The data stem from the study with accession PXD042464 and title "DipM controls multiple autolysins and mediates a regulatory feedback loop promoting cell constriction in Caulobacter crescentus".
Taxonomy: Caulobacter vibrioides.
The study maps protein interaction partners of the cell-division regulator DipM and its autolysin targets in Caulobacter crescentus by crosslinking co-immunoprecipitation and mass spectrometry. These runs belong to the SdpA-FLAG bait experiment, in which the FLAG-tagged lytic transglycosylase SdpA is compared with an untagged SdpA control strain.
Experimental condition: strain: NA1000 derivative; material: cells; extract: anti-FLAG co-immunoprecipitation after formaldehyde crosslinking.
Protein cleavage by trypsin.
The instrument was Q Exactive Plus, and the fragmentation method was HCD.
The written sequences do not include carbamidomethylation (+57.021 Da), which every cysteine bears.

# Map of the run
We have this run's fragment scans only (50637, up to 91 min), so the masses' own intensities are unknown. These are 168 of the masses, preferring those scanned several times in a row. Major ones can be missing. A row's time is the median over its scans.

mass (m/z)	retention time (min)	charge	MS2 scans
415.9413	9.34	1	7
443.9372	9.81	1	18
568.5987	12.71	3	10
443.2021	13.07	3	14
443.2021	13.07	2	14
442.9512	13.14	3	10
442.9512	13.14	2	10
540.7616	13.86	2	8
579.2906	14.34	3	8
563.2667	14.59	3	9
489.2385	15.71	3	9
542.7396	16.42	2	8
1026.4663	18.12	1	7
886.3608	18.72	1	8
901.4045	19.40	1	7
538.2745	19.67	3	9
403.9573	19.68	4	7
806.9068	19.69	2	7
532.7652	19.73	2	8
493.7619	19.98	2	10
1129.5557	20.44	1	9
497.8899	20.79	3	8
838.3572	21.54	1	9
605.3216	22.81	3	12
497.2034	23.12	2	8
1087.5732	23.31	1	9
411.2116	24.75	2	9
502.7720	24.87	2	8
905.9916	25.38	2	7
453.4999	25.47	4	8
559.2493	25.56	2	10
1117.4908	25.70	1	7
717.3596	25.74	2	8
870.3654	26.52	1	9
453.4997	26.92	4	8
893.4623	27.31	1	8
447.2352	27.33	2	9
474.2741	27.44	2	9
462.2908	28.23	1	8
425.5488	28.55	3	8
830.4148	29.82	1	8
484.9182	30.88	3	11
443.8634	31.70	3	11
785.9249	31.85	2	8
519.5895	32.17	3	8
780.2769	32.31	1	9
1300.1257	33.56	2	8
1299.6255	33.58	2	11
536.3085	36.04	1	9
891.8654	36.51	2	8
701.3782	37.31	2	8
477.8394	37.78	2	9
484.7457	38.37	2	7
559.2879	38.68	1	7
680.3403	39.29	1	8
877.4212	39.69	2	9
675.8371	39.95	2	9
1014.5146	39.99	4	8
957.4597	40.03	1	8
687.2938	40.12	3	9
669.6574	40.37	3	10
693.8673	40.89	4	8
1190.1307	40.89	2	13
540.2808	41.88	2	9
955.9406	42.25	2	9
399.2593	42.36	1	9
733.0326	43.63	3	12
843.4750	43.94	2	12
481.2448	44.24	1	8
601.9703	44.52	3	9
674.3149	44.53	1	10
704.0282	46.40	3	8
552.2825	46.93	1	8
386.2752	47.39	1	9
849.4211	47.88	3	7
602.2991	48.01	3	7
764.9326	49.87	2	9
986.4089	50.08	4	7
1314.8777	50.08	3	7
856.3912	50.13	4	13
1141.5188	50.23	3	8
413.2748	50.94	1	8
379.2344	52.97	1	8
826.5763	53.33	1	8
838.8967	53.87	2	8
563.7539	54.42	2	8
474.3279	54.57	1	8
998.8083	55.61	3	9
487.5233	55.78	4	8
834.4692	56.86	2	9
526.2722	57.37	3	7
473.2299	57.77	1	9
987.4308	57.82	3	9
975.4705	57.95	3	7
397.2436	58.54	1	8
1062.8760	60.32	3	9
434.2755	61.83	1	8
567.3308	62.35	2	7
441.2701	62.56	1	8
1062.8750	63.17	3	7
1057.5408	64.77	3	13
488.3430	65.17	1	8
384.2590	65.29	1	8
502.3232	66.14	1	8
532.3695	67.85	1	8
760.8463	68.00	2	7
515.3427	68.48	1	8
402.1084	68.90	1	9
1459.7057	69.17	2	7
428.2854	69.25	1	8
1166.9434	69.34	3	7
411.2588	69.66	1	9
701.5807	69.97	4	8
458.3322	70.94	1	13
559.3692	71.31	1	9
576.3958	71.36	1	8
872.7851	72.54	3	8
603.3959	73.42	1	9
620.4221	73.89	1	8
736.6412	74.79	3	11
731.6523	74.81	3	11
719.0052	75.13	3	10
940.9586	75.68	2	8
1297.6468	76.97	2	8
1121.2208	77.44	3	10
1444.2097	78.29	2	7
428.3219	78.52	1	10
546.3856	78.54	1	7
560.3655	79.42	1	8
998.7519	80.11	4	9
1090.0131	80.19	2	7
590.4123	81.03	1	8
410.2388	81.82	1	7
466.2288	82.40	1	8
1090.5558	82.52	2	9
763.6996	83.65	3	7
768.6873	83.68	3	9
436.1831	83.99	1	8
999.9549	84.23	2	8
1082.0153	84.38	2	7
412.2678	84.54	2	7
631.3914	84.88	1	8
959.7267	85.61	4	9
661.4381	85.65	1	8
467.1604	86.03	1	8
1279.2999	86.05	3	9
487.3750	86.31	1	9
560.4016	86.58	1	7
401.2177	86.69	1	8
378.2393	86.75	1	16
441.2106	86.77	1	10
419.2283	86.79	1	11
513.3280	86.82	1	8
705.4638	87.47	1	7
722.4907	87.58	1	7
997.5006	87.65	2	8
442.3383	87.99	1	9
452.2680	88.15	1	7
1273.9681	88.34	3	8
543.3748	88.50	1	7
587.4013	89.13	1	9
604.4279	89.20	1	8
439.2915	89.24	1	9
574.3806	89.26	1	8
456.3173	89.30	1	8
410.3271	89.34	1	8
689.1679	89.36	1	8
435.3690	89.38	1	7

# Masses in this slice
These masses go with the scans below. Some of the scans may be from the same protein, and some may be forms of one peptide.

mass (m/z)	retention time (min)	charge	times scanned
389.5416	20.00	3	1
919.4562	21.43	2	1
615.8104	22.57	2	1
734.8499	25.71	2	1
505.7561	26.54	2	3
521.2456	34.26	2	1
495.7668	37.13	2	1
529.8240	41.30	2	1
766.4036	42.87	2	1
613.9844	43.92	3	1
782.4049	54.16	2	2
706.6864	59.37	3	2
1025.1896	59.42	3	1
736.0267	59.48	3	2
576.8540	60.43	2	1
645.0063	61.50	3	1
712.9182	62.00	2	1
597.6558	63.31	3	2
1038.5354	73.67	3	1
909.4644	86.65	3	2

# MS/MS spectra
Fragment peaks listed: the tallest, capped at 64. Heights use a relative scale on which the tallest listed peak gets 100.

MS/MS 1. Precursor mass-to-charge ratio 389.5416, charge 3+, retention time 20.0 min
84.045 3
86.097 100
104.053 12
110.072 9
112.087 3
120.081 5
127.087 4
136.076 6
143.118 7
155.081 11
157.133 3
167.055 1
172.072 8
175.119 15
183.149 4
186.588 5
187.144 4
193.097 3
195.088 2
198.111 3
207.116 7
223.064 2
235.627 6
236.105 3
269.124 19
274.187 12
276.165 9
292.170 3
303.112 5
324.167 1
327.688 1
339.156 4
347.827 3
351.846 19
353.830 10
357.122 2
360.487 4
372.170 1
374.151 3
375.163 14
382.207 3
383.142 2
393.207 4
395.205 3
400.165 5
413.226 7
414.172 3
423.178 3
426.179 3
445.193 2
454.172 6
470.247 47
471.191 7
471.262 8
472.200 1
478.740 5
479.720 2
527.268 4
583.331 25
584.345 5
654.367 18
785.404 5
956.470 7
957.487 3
Likeliest peptide: LPGNMAIGHTR
Assignment confidence: 99%
Next best: nothing close
Labelled peaks: 175.119 is y1, 276.165 is y2, 413.226 is y3, 207.116 is y3(2+), 470.247 is y4, 235.627 is y4(2+), 583.331 is y5, 292.170 is y5(2+), 654.367 is y6, 327.688 is y6(2+), 785.404 is y7, 393.207 is y7(2+), 956.470 is y9, 478.740 is y9(2+), 527.268 is y10(2+), 351.846 is y10(3+), 382.207 is b4, 198.111 is y3-H2O(2+), 183.149 is a2, 127.087 is internal PG-CO, 155.081 is internal PG, 172.072 is internal GN, 195.088 is internal GH, 269.124 is internal PGN, 303.112 is internal GNM, 374.151 is internal GNMA, 400.165 is internal PGNM, 86.097 is Imm-L/I, 104.053 is Imm-M, 110.072 is Imm-H, 112.087 is Imm-R-NH3

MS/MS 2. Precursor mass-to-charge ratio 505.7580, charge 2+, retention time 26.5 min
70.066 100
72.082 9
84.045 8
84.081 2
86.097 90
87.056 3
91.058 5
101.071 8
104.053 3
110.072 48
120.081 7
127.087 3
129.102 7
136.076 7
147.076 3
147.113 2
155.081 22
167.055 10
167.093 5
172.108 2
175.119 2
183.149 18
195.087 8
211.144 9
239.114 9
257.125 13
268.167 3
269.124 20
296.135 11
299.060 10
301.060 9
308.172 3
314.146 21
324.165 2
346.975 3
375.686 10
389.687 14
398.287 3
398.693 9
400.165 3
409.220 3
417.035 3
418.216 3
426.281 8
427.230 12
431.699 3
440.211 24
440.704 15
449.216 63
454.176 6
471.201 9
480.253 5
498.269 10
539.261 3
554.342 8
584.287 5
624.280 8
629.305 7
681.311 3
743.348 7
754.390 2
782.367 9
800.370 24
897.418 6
Against scan 1, this peptide measures about 156.10 Da lighter. Shifted by that mass: scan 1's y3 to 257.125 (y2 here), y4 to 314.146 (y3 here), y5 to 427.230 (y4 here), y6 to 498.269 (y5 here), y7 to 629.305 (y6 here).
Likeliest peptide: LPGNMAIGHT
Assignment confidence: 99%
Next best: nothing close
Labelled peaks: 257.125 is y2, 314.146 is y3, 427.230 is y4, 498.269 is y5, 629.305 is y6, 743.348 is y7, 800.370 is y8, 897.418 is y9, 449.216 is y9(2+), 211.144 is b2, 268.167 is b3, 584.287 is b6, 754.390 is b8, 239.114 is y2-H2O, 296.135 is y3-H2O, 409.220 is y4-H2O, 480.253 is y5-H2O, 782.367 is y8-H2O, 440.211 is y9-H2O(2+), 440.704 is y9-NH3(2+), 183.149 is a2, 127.087 is internal PG-CO, 155.081 is internal PG, 167.093 is internal GH-CO, 195.087 is internal GH, 269.124 is internal PGN, 308.172 is internal IGH, 400.165 is internal PGNM, 471.201 is internal PGNMA, 70.066 is Imm-P, 86.097 is Imm-L/I, 87.056 is Imm-N, 104.053 is Imm-M, 110.072 is Imm-H

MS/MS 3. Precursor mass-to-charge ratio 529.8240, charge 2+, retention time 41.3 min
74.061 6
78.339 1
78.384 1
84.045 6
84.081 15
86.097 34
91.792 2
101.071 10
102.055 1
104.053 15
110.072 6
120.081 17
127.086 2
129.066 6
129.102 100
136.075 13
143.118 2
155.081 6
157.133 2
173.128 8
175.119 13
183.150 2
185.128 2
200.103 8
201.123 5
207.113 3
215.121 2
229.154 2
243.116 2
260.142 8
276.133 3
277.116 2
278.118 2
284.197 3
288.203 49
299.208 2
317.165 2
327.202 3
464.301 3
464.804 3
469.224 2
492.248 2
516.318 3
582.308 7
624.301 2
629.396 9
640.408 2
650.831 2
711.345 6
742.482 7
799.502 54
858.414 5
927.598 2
Likeliest peptide: MKGLILDLR
Assignment confidence: 99%
Next best: nothing close
Labelled peaks: 175.119 is y1, 288.203 is y2, 516.318 is y4, 629.396 is y5, 742.482 is y6, 799.502 is y7, 927.598 is y8, 464.301 is y8(2+), 260.142 is b2, 317.165 is b3, 243.116 is b2-NH3, 207.113 is b4-NH3(2+), 284.197 is internal GLI, 299.208 is internal KGL, 84.081 is Imm-K-NH3, 86.097 is Imm-L/I, 104.053 is Imm-M, 464.804 is y8(2+) isotope

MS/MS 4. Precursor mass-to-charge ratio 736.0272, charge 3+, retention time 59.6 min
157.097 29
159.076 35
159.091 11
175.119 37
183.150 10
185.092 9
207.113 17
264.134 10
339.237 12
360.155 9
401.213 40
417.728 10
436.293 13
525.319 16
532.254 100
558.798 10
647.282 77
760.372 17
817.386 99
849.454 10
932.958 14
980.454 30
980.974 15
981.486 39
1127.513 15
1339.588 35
Likeliest peptide: SASPPIKWPDFYGIDMPER
Assignment confidence: 99%
Next best: nothing close
Labelled peaks: 175.119 is y1, 401.213 is y3, 532.254 is y4, 647.282 is y5, 760.372 is y6, 817.386 is y7, 980.454 is y8, 1127.513 is y9, 1339.588 is y11, 980.974 is y16(2+), 159.076 is b2, 849.454 is b8-H2O, 157.097 is internal SP-CO, 185.092 is internal SP, 339.237 is internal PIK, 360.155 is internal PDF, 436.293 is internal PPIK, 525.319 is internal PIKW, 159.091 is Imm-W

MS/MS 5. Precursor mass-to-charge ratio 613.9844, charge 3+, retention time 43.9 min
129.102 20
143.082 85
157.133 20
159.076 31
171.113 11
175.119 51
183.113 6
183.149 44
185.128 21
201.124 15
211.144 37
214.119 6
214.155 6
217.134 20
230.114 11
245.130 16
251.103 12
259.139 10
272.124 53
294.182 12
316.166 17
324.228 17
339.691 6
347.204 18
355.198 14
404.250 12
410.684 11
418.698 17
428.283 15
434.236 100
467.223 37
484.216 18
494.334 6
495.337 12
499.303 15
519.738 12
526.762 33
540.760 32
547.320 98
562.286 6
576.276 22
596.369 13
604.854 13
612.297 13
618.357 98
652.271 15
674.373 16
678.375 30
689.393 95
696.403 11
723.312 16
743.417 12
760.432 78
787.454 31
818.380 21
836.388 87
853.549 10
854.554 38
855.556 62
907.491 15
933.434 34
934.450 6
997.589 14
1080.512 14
Likeliest peptide: LAAGHGVDDPFAAAISATR
Assignment confidence: 99%
Next best: nothing close
Labelled peaks: 175.119 is y1, 347.204 is y3, 434.236 is y4, 547.320 is y5, 618.357 is y6, 689.393 is y7, 760.432 is y8, 907.491 is y9, 185.128 is b2, 836.388 is b9, 418.698 is b9(2+), 933.434 is b10, 467.223 is b10(2+), 1080.512 is b11, 540.760 is b11(2+), 576.276 is b12(2+), 259.139 is y2-NH3, 245.130 is b6-H2O(2+), 818.380 is b9-H2O, 157.133 is a2, 143.082 is internal AA, 183.113 is internal IS-H2O, 201.124 is internal IS, 214.119 is internal AAA, 272.124 is internal GVD, 316.166 is internal PFA
Likely also present: TGAPIIIGDIEK (2+), giving 159.076 is b2, 230.114 is b3, 674.373 is y6, 787.454 is y7, 997.589 is y9

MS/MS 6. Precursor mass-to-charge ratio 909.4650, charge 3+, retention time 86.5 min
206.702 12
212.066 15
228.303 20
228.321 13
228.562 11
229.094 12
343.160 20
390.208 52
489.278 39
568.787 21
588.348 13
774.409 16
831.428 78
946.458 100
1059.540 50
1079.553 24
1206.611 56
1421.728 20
Likeliest peptide: NNPGGLLDQAVGVADVFLDGGEVVSQR
Assignment confidence: 90%
Next best: nothing close
Labelled peaks: 390.208 is y3, 489.278 is y4, 588.348 is y5, 774.409 is y7, 831.428 is y8, 946.458 is y9, 1059.540 is y10, 1206.611 is y11, 229.094 is b2, 1079.553 is b11, 1421.728 is b15, 212.066 is b2-NH3, 343.160 is internal GVAD

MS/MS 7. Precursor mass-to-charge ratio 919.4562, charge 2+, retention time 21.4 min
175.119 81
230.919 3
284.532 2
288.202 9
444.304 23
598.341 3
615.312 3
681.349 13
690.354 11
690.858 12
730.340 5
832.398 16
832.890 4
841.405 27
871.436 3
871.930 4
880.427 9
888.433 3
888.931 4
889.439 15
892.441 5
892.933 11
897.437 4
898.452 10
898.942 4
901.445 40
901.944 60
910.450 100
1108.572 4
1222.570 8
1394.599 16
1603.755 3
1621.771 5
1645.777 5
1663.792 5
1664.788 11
Likeliest peptide: ETIDRDYTVEGDLRR
Assignment confidence: 90%
Next best: nothing close
Labelled peaks: 175.119 is y1, 444.304 is y3, 1108.572 is y9, 690.354 is y11(2+), 615.312 is b5, 730.340 is b6, 1222.570 is b10, 1394.599 is b12, 1663.792 is b14, 832.398 is b14(2+), 598.341 is y5-H2O, 681.349 is y11-H2O(2+), 1645.777 is b14-H2O, 910.450 is prec-H2O(2+), 690.858 is y11(2+) isotope

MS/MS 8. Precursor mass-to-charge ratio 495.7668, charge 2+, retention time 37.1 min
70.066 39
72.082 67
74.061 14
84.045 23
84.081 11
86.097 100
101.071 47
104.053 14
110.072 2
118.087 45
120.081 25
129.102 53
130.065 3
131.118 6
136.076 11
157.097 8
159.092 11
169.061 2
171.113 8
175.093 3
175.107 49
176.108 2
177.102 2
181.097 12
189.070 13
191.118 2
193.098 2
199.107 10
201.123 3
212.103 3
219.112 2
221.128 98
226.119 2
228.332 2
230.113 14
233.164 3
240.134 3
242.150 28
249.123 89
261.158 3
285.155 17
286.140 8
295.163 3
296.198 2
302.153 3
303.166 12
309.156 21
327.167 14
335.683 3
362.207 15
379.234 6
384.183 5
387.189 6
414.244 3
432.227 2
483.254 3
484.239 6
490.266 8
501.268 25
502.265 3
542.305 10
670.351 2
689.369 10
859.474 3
Likeliest peptide: TFIQPTQGV
Assignment confidence: 99%
Next best: nothing close
Labelled peaks: 118.087 is y1, 175.107 is y2, 303.166 is y3, 501.268 is y5, 249.123 is b2, 362.207 is b3, 490.266 is b4, 157.097 is y2-H2O, 285.155 is y3-H2O, 286.140 is y3-NH3, 387.189 is y4-NH3, 483.254 is y5-H2O, 484.239 is y5-NH3, 670.351 is b6-H2O, 74.061 is a1, 221.128 is a2, 171.113 is internal PT-CO, 181.097 is internal PT-H2O, 199.107 is internal PT, 212.103 is internal TQ-H2O, 226.119 is internal QP, 230.113 is internal TQ, 233.164 is internal FI-CO, 242.150 is internal IQ, 261.158 is internal FI, 309.156 is internal QPT-H2O, 327.167 is internal QPT, 70.066 is Imm-P, 72.082 is Imm-V, 84.045 is Imm-Q-NH3, 86.097 is Imm-L/I, 101.071 is Imm-Q, 120.081 is Imm-F

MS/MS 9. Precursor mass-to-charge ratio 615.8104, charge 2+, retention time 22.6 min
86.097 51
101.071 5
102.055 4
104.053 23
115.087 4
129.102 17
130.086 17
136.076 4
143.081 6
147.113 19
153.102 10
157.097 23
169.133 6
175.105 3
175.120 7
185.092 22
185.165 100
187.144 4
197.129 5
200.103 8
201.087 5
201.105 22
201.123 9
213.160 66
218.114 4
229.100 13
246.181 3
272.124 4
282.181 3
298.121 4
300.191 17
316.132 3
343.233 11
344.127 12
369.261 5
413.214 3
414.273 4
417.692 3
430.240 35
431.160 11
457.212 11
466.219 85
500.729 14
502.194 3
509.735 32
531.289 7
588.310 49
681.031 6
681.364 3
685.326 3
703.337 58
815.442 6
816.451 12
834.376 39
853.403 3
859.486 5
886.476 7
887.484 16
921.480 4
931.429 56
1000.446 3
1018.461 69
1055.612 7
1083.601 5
Likeliest peptide: VISPMDGTPASR
Assignment confidence: 99%
Next best: nothing close
Labelled peaks: 175.120 is y1, 430.240 is y4, 531.289 is y5, 588.310 is y6, 703.337 is y7, 834.376 is y8, 417.692 is y8(2+), 931.429 is y9, 466.219 is y9(2+), 1018.461 is y10, 509.735 is y10(2+), 213.160 is b2, 300.191 is b3, 413.214 is y4-NH3, 685.326 is y7-H2O, 457.212 is y9-H2O(2+), 1000.446 is y10-H2O, 500.729 is y10-H2O(2+), 282.181 is b3-H2O, 185.165 is a2, 157.097 is internal SP-CO, 185.092 is internal SP, 201.105 is internal PM-CO, 201.123 is internal IS, 229.100 is internal PM, 298.121 is internal SPM-H2O, 316.132 is internal SPM, 344.127 is internal PMD, 431.160 is internal SPMD, 502.194 is internal PMDGT, 86.097 is Imm-L/I, 104.053 is Imm-M

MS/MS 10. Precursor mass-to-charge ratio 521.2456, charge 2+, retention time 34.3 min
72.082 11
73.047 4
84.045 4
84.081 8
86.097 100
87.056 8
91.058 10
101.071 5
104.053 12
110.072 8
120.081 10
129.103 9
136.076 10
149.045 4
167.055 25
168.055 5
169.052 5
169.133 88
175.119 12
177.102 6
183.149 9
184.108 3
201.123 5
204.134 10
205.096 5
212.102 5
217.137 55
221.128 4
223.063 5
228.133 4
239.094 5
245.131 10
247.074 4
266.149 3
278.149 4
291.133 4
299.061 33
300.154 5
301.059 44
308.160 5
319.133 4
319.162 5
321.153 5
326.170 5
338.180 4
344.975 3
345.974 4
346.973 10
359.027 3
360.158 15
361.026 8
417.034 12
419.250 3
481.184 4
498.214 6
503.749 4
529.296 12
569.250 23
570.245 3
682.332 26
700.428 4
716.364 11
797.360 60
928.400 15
Likeliest peptide: LMDLACYR
Assignment confidence: 99%
Next best: nothing close
Labelled peaks: 175.119 is y1, 338.180 is y2, 498.214 is y3, 569.250 is y4, 682.332 is y5, 797.360 is y6, 928.400 is y7, 245.131 is b2, 360.158 is b3, 321.153 is y2-NH3, 481.184 is y3-NH3, 217.137 is a2, 247.074 is internal MD, 300.154 is internal DLA, 86.097 is Imm-L/I, 104.053 is Imm-M, 136.076 is Imm-Y

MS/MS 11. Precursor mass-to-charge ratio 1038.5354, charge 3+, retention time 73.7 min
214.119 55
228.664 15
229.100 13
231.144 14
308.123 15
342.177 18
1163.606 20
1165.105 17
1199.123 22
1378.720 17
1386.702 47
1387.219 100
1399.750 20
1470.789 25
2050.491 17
Likeliest peptide: NVQPMFADLETGGVAIAHNGNLTNFLTLR
Assignment confidence: 60%
Next best: nothing close
Labelled peaks: 1399.750 is y12, 1470.789 is y13, 1163.606 is y22(2+), 1199.123 is y23(2+), 1386.702 is y26(2+), 214.119 is b2, 342.177 is b3, 229.100 is internal PM

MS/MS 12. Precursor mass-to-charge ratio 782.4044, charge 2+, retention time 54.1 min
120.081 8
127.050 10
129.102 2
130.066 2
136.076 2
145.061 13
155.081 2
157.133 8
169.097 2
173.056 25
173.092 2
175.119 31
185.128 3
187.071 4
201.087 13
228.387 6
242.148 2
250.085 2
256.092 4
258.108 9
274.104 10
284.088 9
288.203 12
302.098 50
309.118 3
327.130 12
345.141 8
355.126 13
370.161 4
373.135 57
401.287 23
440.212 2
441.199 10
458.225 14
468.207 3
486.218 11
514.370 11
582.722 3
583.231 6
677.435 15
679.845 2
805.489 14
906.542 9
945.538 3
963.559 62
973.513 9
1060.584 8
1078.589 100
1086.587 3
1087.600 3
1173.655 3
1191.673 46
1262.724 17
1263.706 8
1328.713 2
Likeliest peptide: no reliable match

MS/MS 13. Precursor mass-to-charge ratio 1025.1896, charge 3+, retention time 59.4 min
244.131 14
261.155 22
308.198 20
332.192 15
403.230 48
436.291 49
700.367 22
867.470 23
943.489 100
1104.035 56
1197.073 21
Likeliest peptide: SASPPIKWPDFYGIDMPEREQLLAANK
Assignment confidence: 60%
Next best: nothing close
Labelled peaks: 261.155 is y2, 332.192 is y3, 403.230 is y4, 700.367 is y12(2+), 1104.035 is y19(2+), 1197.073 is y20(2+), 943.489 is y24(3+), 867.470 is b8, 244.131 is y2-NH3, 308.198 is internal PPI, 436.291 is internal PPIK

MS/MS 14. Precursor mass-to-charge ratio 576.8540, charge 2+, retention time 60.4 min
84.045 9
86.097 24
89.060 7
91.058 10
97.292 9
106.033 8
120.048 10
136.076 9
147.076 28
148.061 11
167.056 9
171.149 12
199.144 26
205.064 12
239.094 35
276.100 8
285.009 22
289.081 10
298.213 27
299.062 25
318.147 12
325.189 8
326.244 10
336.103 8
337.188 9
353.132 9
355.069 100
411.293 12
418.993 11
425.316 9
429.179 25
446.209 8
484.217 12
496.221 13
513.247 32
Likeliest peptide: VVVLLPINGTQ
Assignment confidence: 90%
Next best: nothing close
Labelled peaks: 147.076 is y1, 199.144 is b2, 298.213 is b3, 411.293 is b4, 171.149 is a2, 325.189 is internal PIN, 326.244 is internal VLL, 84.045 is Imm-Q-NH3, 86.097 is Imm-L/I

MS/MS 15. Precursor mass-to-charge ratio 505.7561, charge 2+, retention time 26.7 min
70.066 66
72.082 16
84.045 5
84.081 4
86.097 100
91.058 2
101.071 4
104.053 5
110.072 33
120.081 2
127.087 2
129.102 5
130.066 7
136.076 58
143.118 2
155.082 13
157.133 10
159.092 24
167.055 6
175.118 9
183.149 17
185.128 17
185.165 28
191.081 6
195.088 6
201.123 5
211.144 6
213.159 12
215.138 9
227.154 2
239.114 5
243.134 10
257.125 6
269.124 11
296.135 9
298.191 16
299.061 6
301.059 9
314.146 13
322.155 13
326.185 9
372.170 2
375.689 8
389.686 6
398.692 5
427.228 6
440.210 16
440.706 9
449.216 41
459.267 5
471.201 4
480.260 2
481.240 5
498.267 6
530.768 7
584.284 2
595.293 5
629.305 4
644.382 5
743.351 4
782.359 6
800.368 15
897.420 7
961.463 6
The same precursor as scan 2 and at about the same time. Shared peaks include that scan's y3, y4, y5, y6, y7, y8, y9 and y9(2+).
Likeliest peptide: LPGNMAIGHT
Assignment confidence: 99%
Next best: nothing close
Labelled peaks: 257.125 is y2, 314.146 is y3, 427.228 is y4, 498.267 is y5, 629.305 is y6, 743.351 is y7, 800.368 is y8, 897.420 is y9, 449.216 is y9(2+), 211.144 is b2, 584.284 is b6, 239.114 is y2-H2O, 296.135 is y3-H2O, 480.260 is y5-H2O, 782.359 is y8-H2O, 440.210 is y9-H2O(2+), 440.706 is y9-NH3(2+), 183.149 is a2, 127.087 is internal PG-CO, 155.082 is internal PG, 157.133 is internal AI-CO, 185.128 is internal AI, 195.088 is internal GH, 269.124 is internal PGN, 471.201 is internal PGNMA, 70.066 is Imm-P, 86.097 is Imm-L/I, 104.053 is Imm-M, 110.072 is Imm-H

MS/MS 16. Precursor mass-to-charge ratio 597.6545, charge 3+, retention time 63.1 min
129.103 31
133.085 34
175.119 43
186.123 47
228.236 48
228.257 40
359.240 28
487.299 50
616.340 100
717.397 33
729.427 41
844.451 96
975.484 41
Likeliest peptide: IGDGKVFVMDLEQALR
Assignment confidence: 99%
Next best: nothing close
Labelled peaks: 175.119 is y1, 359.240 is y3, 487.299 is y4, 616.340 is y5, 729.427 is y6, 844.451 is y7, 975.484 is y8, 717.397 is b7, 186.123 is internal GK

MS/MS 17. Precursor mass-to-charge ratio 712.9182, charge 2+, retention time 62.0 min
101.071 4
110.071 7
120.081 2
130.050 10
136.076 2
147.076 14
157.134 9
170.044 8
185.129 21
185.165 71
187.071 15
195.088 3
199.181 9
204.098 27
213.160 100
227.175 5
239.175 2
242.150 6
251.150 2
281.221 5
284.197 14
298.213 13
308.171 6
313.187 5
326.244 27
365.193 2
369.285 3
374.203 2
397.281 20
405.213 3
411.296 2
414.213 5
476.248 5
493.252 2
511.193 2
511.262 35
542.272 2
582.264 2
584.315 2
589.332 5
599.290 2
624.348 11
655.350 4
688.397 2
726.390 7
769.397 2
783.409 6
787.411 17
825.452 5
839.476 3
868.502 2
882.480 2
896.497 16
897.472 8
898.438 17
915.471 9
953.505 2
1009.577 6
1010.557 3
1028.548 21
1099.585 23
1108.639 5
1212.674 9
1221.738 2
Likeliest peptide: VLIALQYIHGIGQ
Assignment confidence: 99%
Next best: nothing close
Labelled peaks: 147.076 is y1, 204.098 is y2, 374.203 is y4, 511.262 is y5, 624.348 is y6, 787.411 is y7, 915.471 is y8, 1028.548 is y9, 1099.585 is y10, 1212.674 is y11, 213.160 is b2, 326.244 is b3, 397.281 is b4, 1108.639 is b10, 1221.738 is b11, 130.050 is y1-NH3, 187.071 is y2-NH3, 898.438 is y8-NH3, 185.165 is a2, 369.285 is a4, 157.134 is internal IA-CO, 185.129 is internal IA, 195.088 is internal HG, 199.181 is internal LI-CO, 227.175 is internal LI, 242.150 is internal LQ, 251.150 is internal IH, 298.213 is internal LIA, 308.171 is internal IHG, 313.187 is internal ALQ, 365.193 is internal HGIG, 405.213 is internal LQY, 411.296 is internal LIAL, 414.213 is internal YIH, 476.248 is internal ALQY, 542.272 is internal QYIH, 101.071 is Imm-Q, 110.071 is Imm-H, 136.076 is Imm-Y

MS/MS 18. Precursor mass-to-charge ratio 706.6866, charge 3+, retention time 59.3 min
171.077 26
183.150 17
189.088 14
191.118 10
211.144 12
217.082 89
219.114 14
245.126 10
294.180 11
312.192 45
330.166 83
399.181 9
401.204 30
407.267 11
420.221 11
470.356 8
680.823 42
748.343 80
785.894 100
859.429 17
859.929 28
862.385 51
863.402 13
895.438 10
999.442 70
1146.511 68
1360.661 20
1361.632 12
Likeliest peptide: TDIAFPITIFHNPACGTSR
Assignment confidence: 99%
Next best: nothing close
Labelled peaks: 420.221 is y4, 748.343 is y7, 862.385 is y8, 999.442 is y9, 1146.511 is y10, 680.823 is y12(2+), 785.894 is y14(2+), 859.429 is y15(2+), 217.082 is b2, 330.166 is b3, 401.204 is b4, 245.126 is y2-NH3, 189.088 is a2, 183.150 is internal PI-CO, 191.118 is internal AF-CO, 211.144 is internal PI, 219.114 is internal AF, 294.180 is internal PIT-H2O, 312.192 is internal PIT, 859.929 is y15(2+) isotope

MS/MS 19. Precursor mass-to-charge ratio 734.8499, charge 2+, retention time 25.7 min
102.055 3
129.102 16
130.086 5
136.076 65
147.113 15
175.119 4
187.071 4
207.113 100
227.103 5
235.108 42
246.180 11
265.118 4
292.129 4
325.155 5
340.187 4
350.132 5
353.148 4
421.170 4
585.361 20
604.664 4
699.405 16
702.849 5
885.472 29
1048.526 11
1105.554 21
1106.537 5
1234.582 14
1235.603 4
Likeliest peptide: AYEGYGENPEIVK
Assignment confidence: 99%
Next best: nothing close
Labelled peaks: 147.113 is y1, 246.180 is y2, 585.361 is y5, 699.405 is y6, 885.472 is y8, 1048.526 is y9, 1105.554 is y10, 1234.582 is y11, 235.108 is b2, 421.170 is b4, 129.102 is y1-H2O, 130.086 is y1-NH3, 207.113 is a2, 187.071 is internal EG, 227.103 is internal PE, 340.187 is internal PEI, 350.132 is internal YEG, 102.055 is Imm-E, 136.076 is Imm-Y

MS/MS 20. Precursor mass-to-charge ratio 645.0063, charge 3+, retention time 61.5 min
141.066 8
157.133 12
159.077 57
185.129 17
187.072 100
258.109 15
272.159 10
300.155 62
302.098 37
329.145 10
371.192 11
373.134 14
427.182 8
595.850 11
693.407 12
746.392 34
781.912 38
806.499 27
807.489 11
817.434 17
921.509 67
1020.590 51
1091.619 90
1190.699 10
Likeliest peptide: DALAAGEDVAVDLLNYRK
Assignment confidence: 99%
Next best: nothing close
Labelled peaks: 693.407 is y5, 806.499 is y6, 921.509 is y7, 1020.590 is y8, 1091.619 is y9, 1190.699 is y10, 595.850 is y10(2+), 746.392 is y13(2+), 781.912 is y14(2+), 817.434 is y15(2+), 187.072 is b2, 300.155 is b3, 371.192 is b4, 159.077 is a2, 272.159 is a3, 157.133 is internal AL-CO, 185.129 is internal AL, 258.109 is internal AGE, 302.098 is internal GED, 329.145 is internal AAGE, 373.134 is internal AGED

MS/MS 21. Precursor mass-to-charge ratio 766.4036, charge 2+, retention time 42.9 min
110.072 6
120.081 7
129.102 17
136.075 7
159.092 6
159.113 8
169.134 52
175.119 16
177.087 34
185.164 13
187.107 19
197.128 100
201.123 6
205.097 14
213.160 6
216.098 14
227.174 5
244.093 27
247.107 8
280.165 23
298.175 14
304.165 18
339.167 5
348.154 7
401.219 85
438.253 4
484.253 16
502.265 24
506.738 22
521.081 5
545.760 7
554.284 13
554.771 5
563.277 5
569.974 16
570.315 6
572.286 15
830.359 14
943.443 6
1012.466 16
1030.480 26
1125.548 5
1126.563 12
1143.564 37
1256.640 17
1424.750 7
Likeliest peptide: NETNDKQLSLLVSA
Assignment confidence: 99%
Next best: nothing close
Labelled peaks: 177.087 is y2, 244.093 is b2, 830.359 is b7, 943.443 is b8, 1030.480 is b9, 1143.564 is b10, 572.286 is b10(2+), 1256.640 is b11, 1012.466 is b9-H2O, 506.738 is b9-H2O(2+), 1125.548 is b10-H2O, 563.277 is b10-H2O(2+), 216.098 is a2

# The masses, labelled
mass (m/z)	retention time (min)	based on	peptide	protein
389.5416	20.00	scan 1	LPGNMAIGHTR	purF
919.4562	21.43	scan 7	ETIDRDYTVEGDLRR	rpsM
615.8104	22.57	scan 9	VISPMDGTPASR	Carboxy-terminal processing protease (A0A0H3CF90)
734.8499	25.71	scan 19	AYEGYGENPEIVK	celD
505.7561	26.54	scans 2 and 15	LPGNMAIGHT	purF
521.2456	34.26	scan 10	LMDLACYR	rpsM
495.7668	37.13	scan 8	TFIQPTQGV	purF
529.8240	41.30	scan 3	MKGLILDLR	Carboxy-terminal processing protease (A0A0H3CF90)
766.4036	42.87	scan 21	NETNDKQLSLLVSA	purF
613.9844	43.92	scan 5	LAAGHGVDDPFAAAISATR	lovK
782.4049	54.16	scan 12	unassigned	-
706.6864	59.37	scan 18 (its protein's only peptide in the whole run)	TDIAFPITIFHNPACGTSR	Arsenate reductase (A0A0H3C8A8) (rests on one peptide)
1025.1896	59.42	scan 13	SASPPIKWPDFYGIDMPEREQLLAANK (uncertain)	purF, if the peptide is right
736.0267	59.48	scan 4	SASPPIKWPDFYGIDMPER	purF
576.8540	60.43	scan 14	VVVLLPINGTQ	lovK
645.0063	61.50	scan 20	DALAAGEDVAVDLLNYRK	lovK
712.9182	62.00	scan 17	VLIALQYIHGIGQ	rpsM
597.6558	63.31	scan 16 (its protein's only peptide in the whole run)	IGDGKVFVMDLEQALR	glnC (rests on one peptide)
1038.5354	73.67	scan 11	NVQPMFADLETGGVAIAHNGNLTNFLTLR (uncertain)	purF, if the peptide is right
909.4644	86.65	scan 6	NNPGGLLDQAVGVADVFLDGGEVVSQR	Carboxy-terminal processing protease (A0A0H3CF90)

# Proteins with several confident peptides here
- Scans 1, 2, 4, 8, 15 and 21: 5 peptides of Amidophosphoribosyltransferase (purF, A0A0H3C8U0). These scans cover residues 90-100, 339-347, 400-418 and 487-500 of its 500 residues. Scans 11 and 13 may belong here too.
- Scans 3, 6 and 9: 3 peptides of Carboxy-terminal processing protease (CCNA_03548, A0A0H3CF90). These scans cover residues 114-125 and 226-261 of its 464 residues.
- Scans 5, 14 and 20: 3 peptides of Photosensory histidine protein kinase LovK (lovK, A0A0H3C379). These scans cover residues 14-32, 88-105 and 358-368 of its 368 residues.
- Scans 7, 10 and 17: 3 peptides of Small ribosomal subunit protein uS13 (rpsM, B8H4F6). These scans cover residues 15-27, 58-72 and 81-88 of its 122 residues.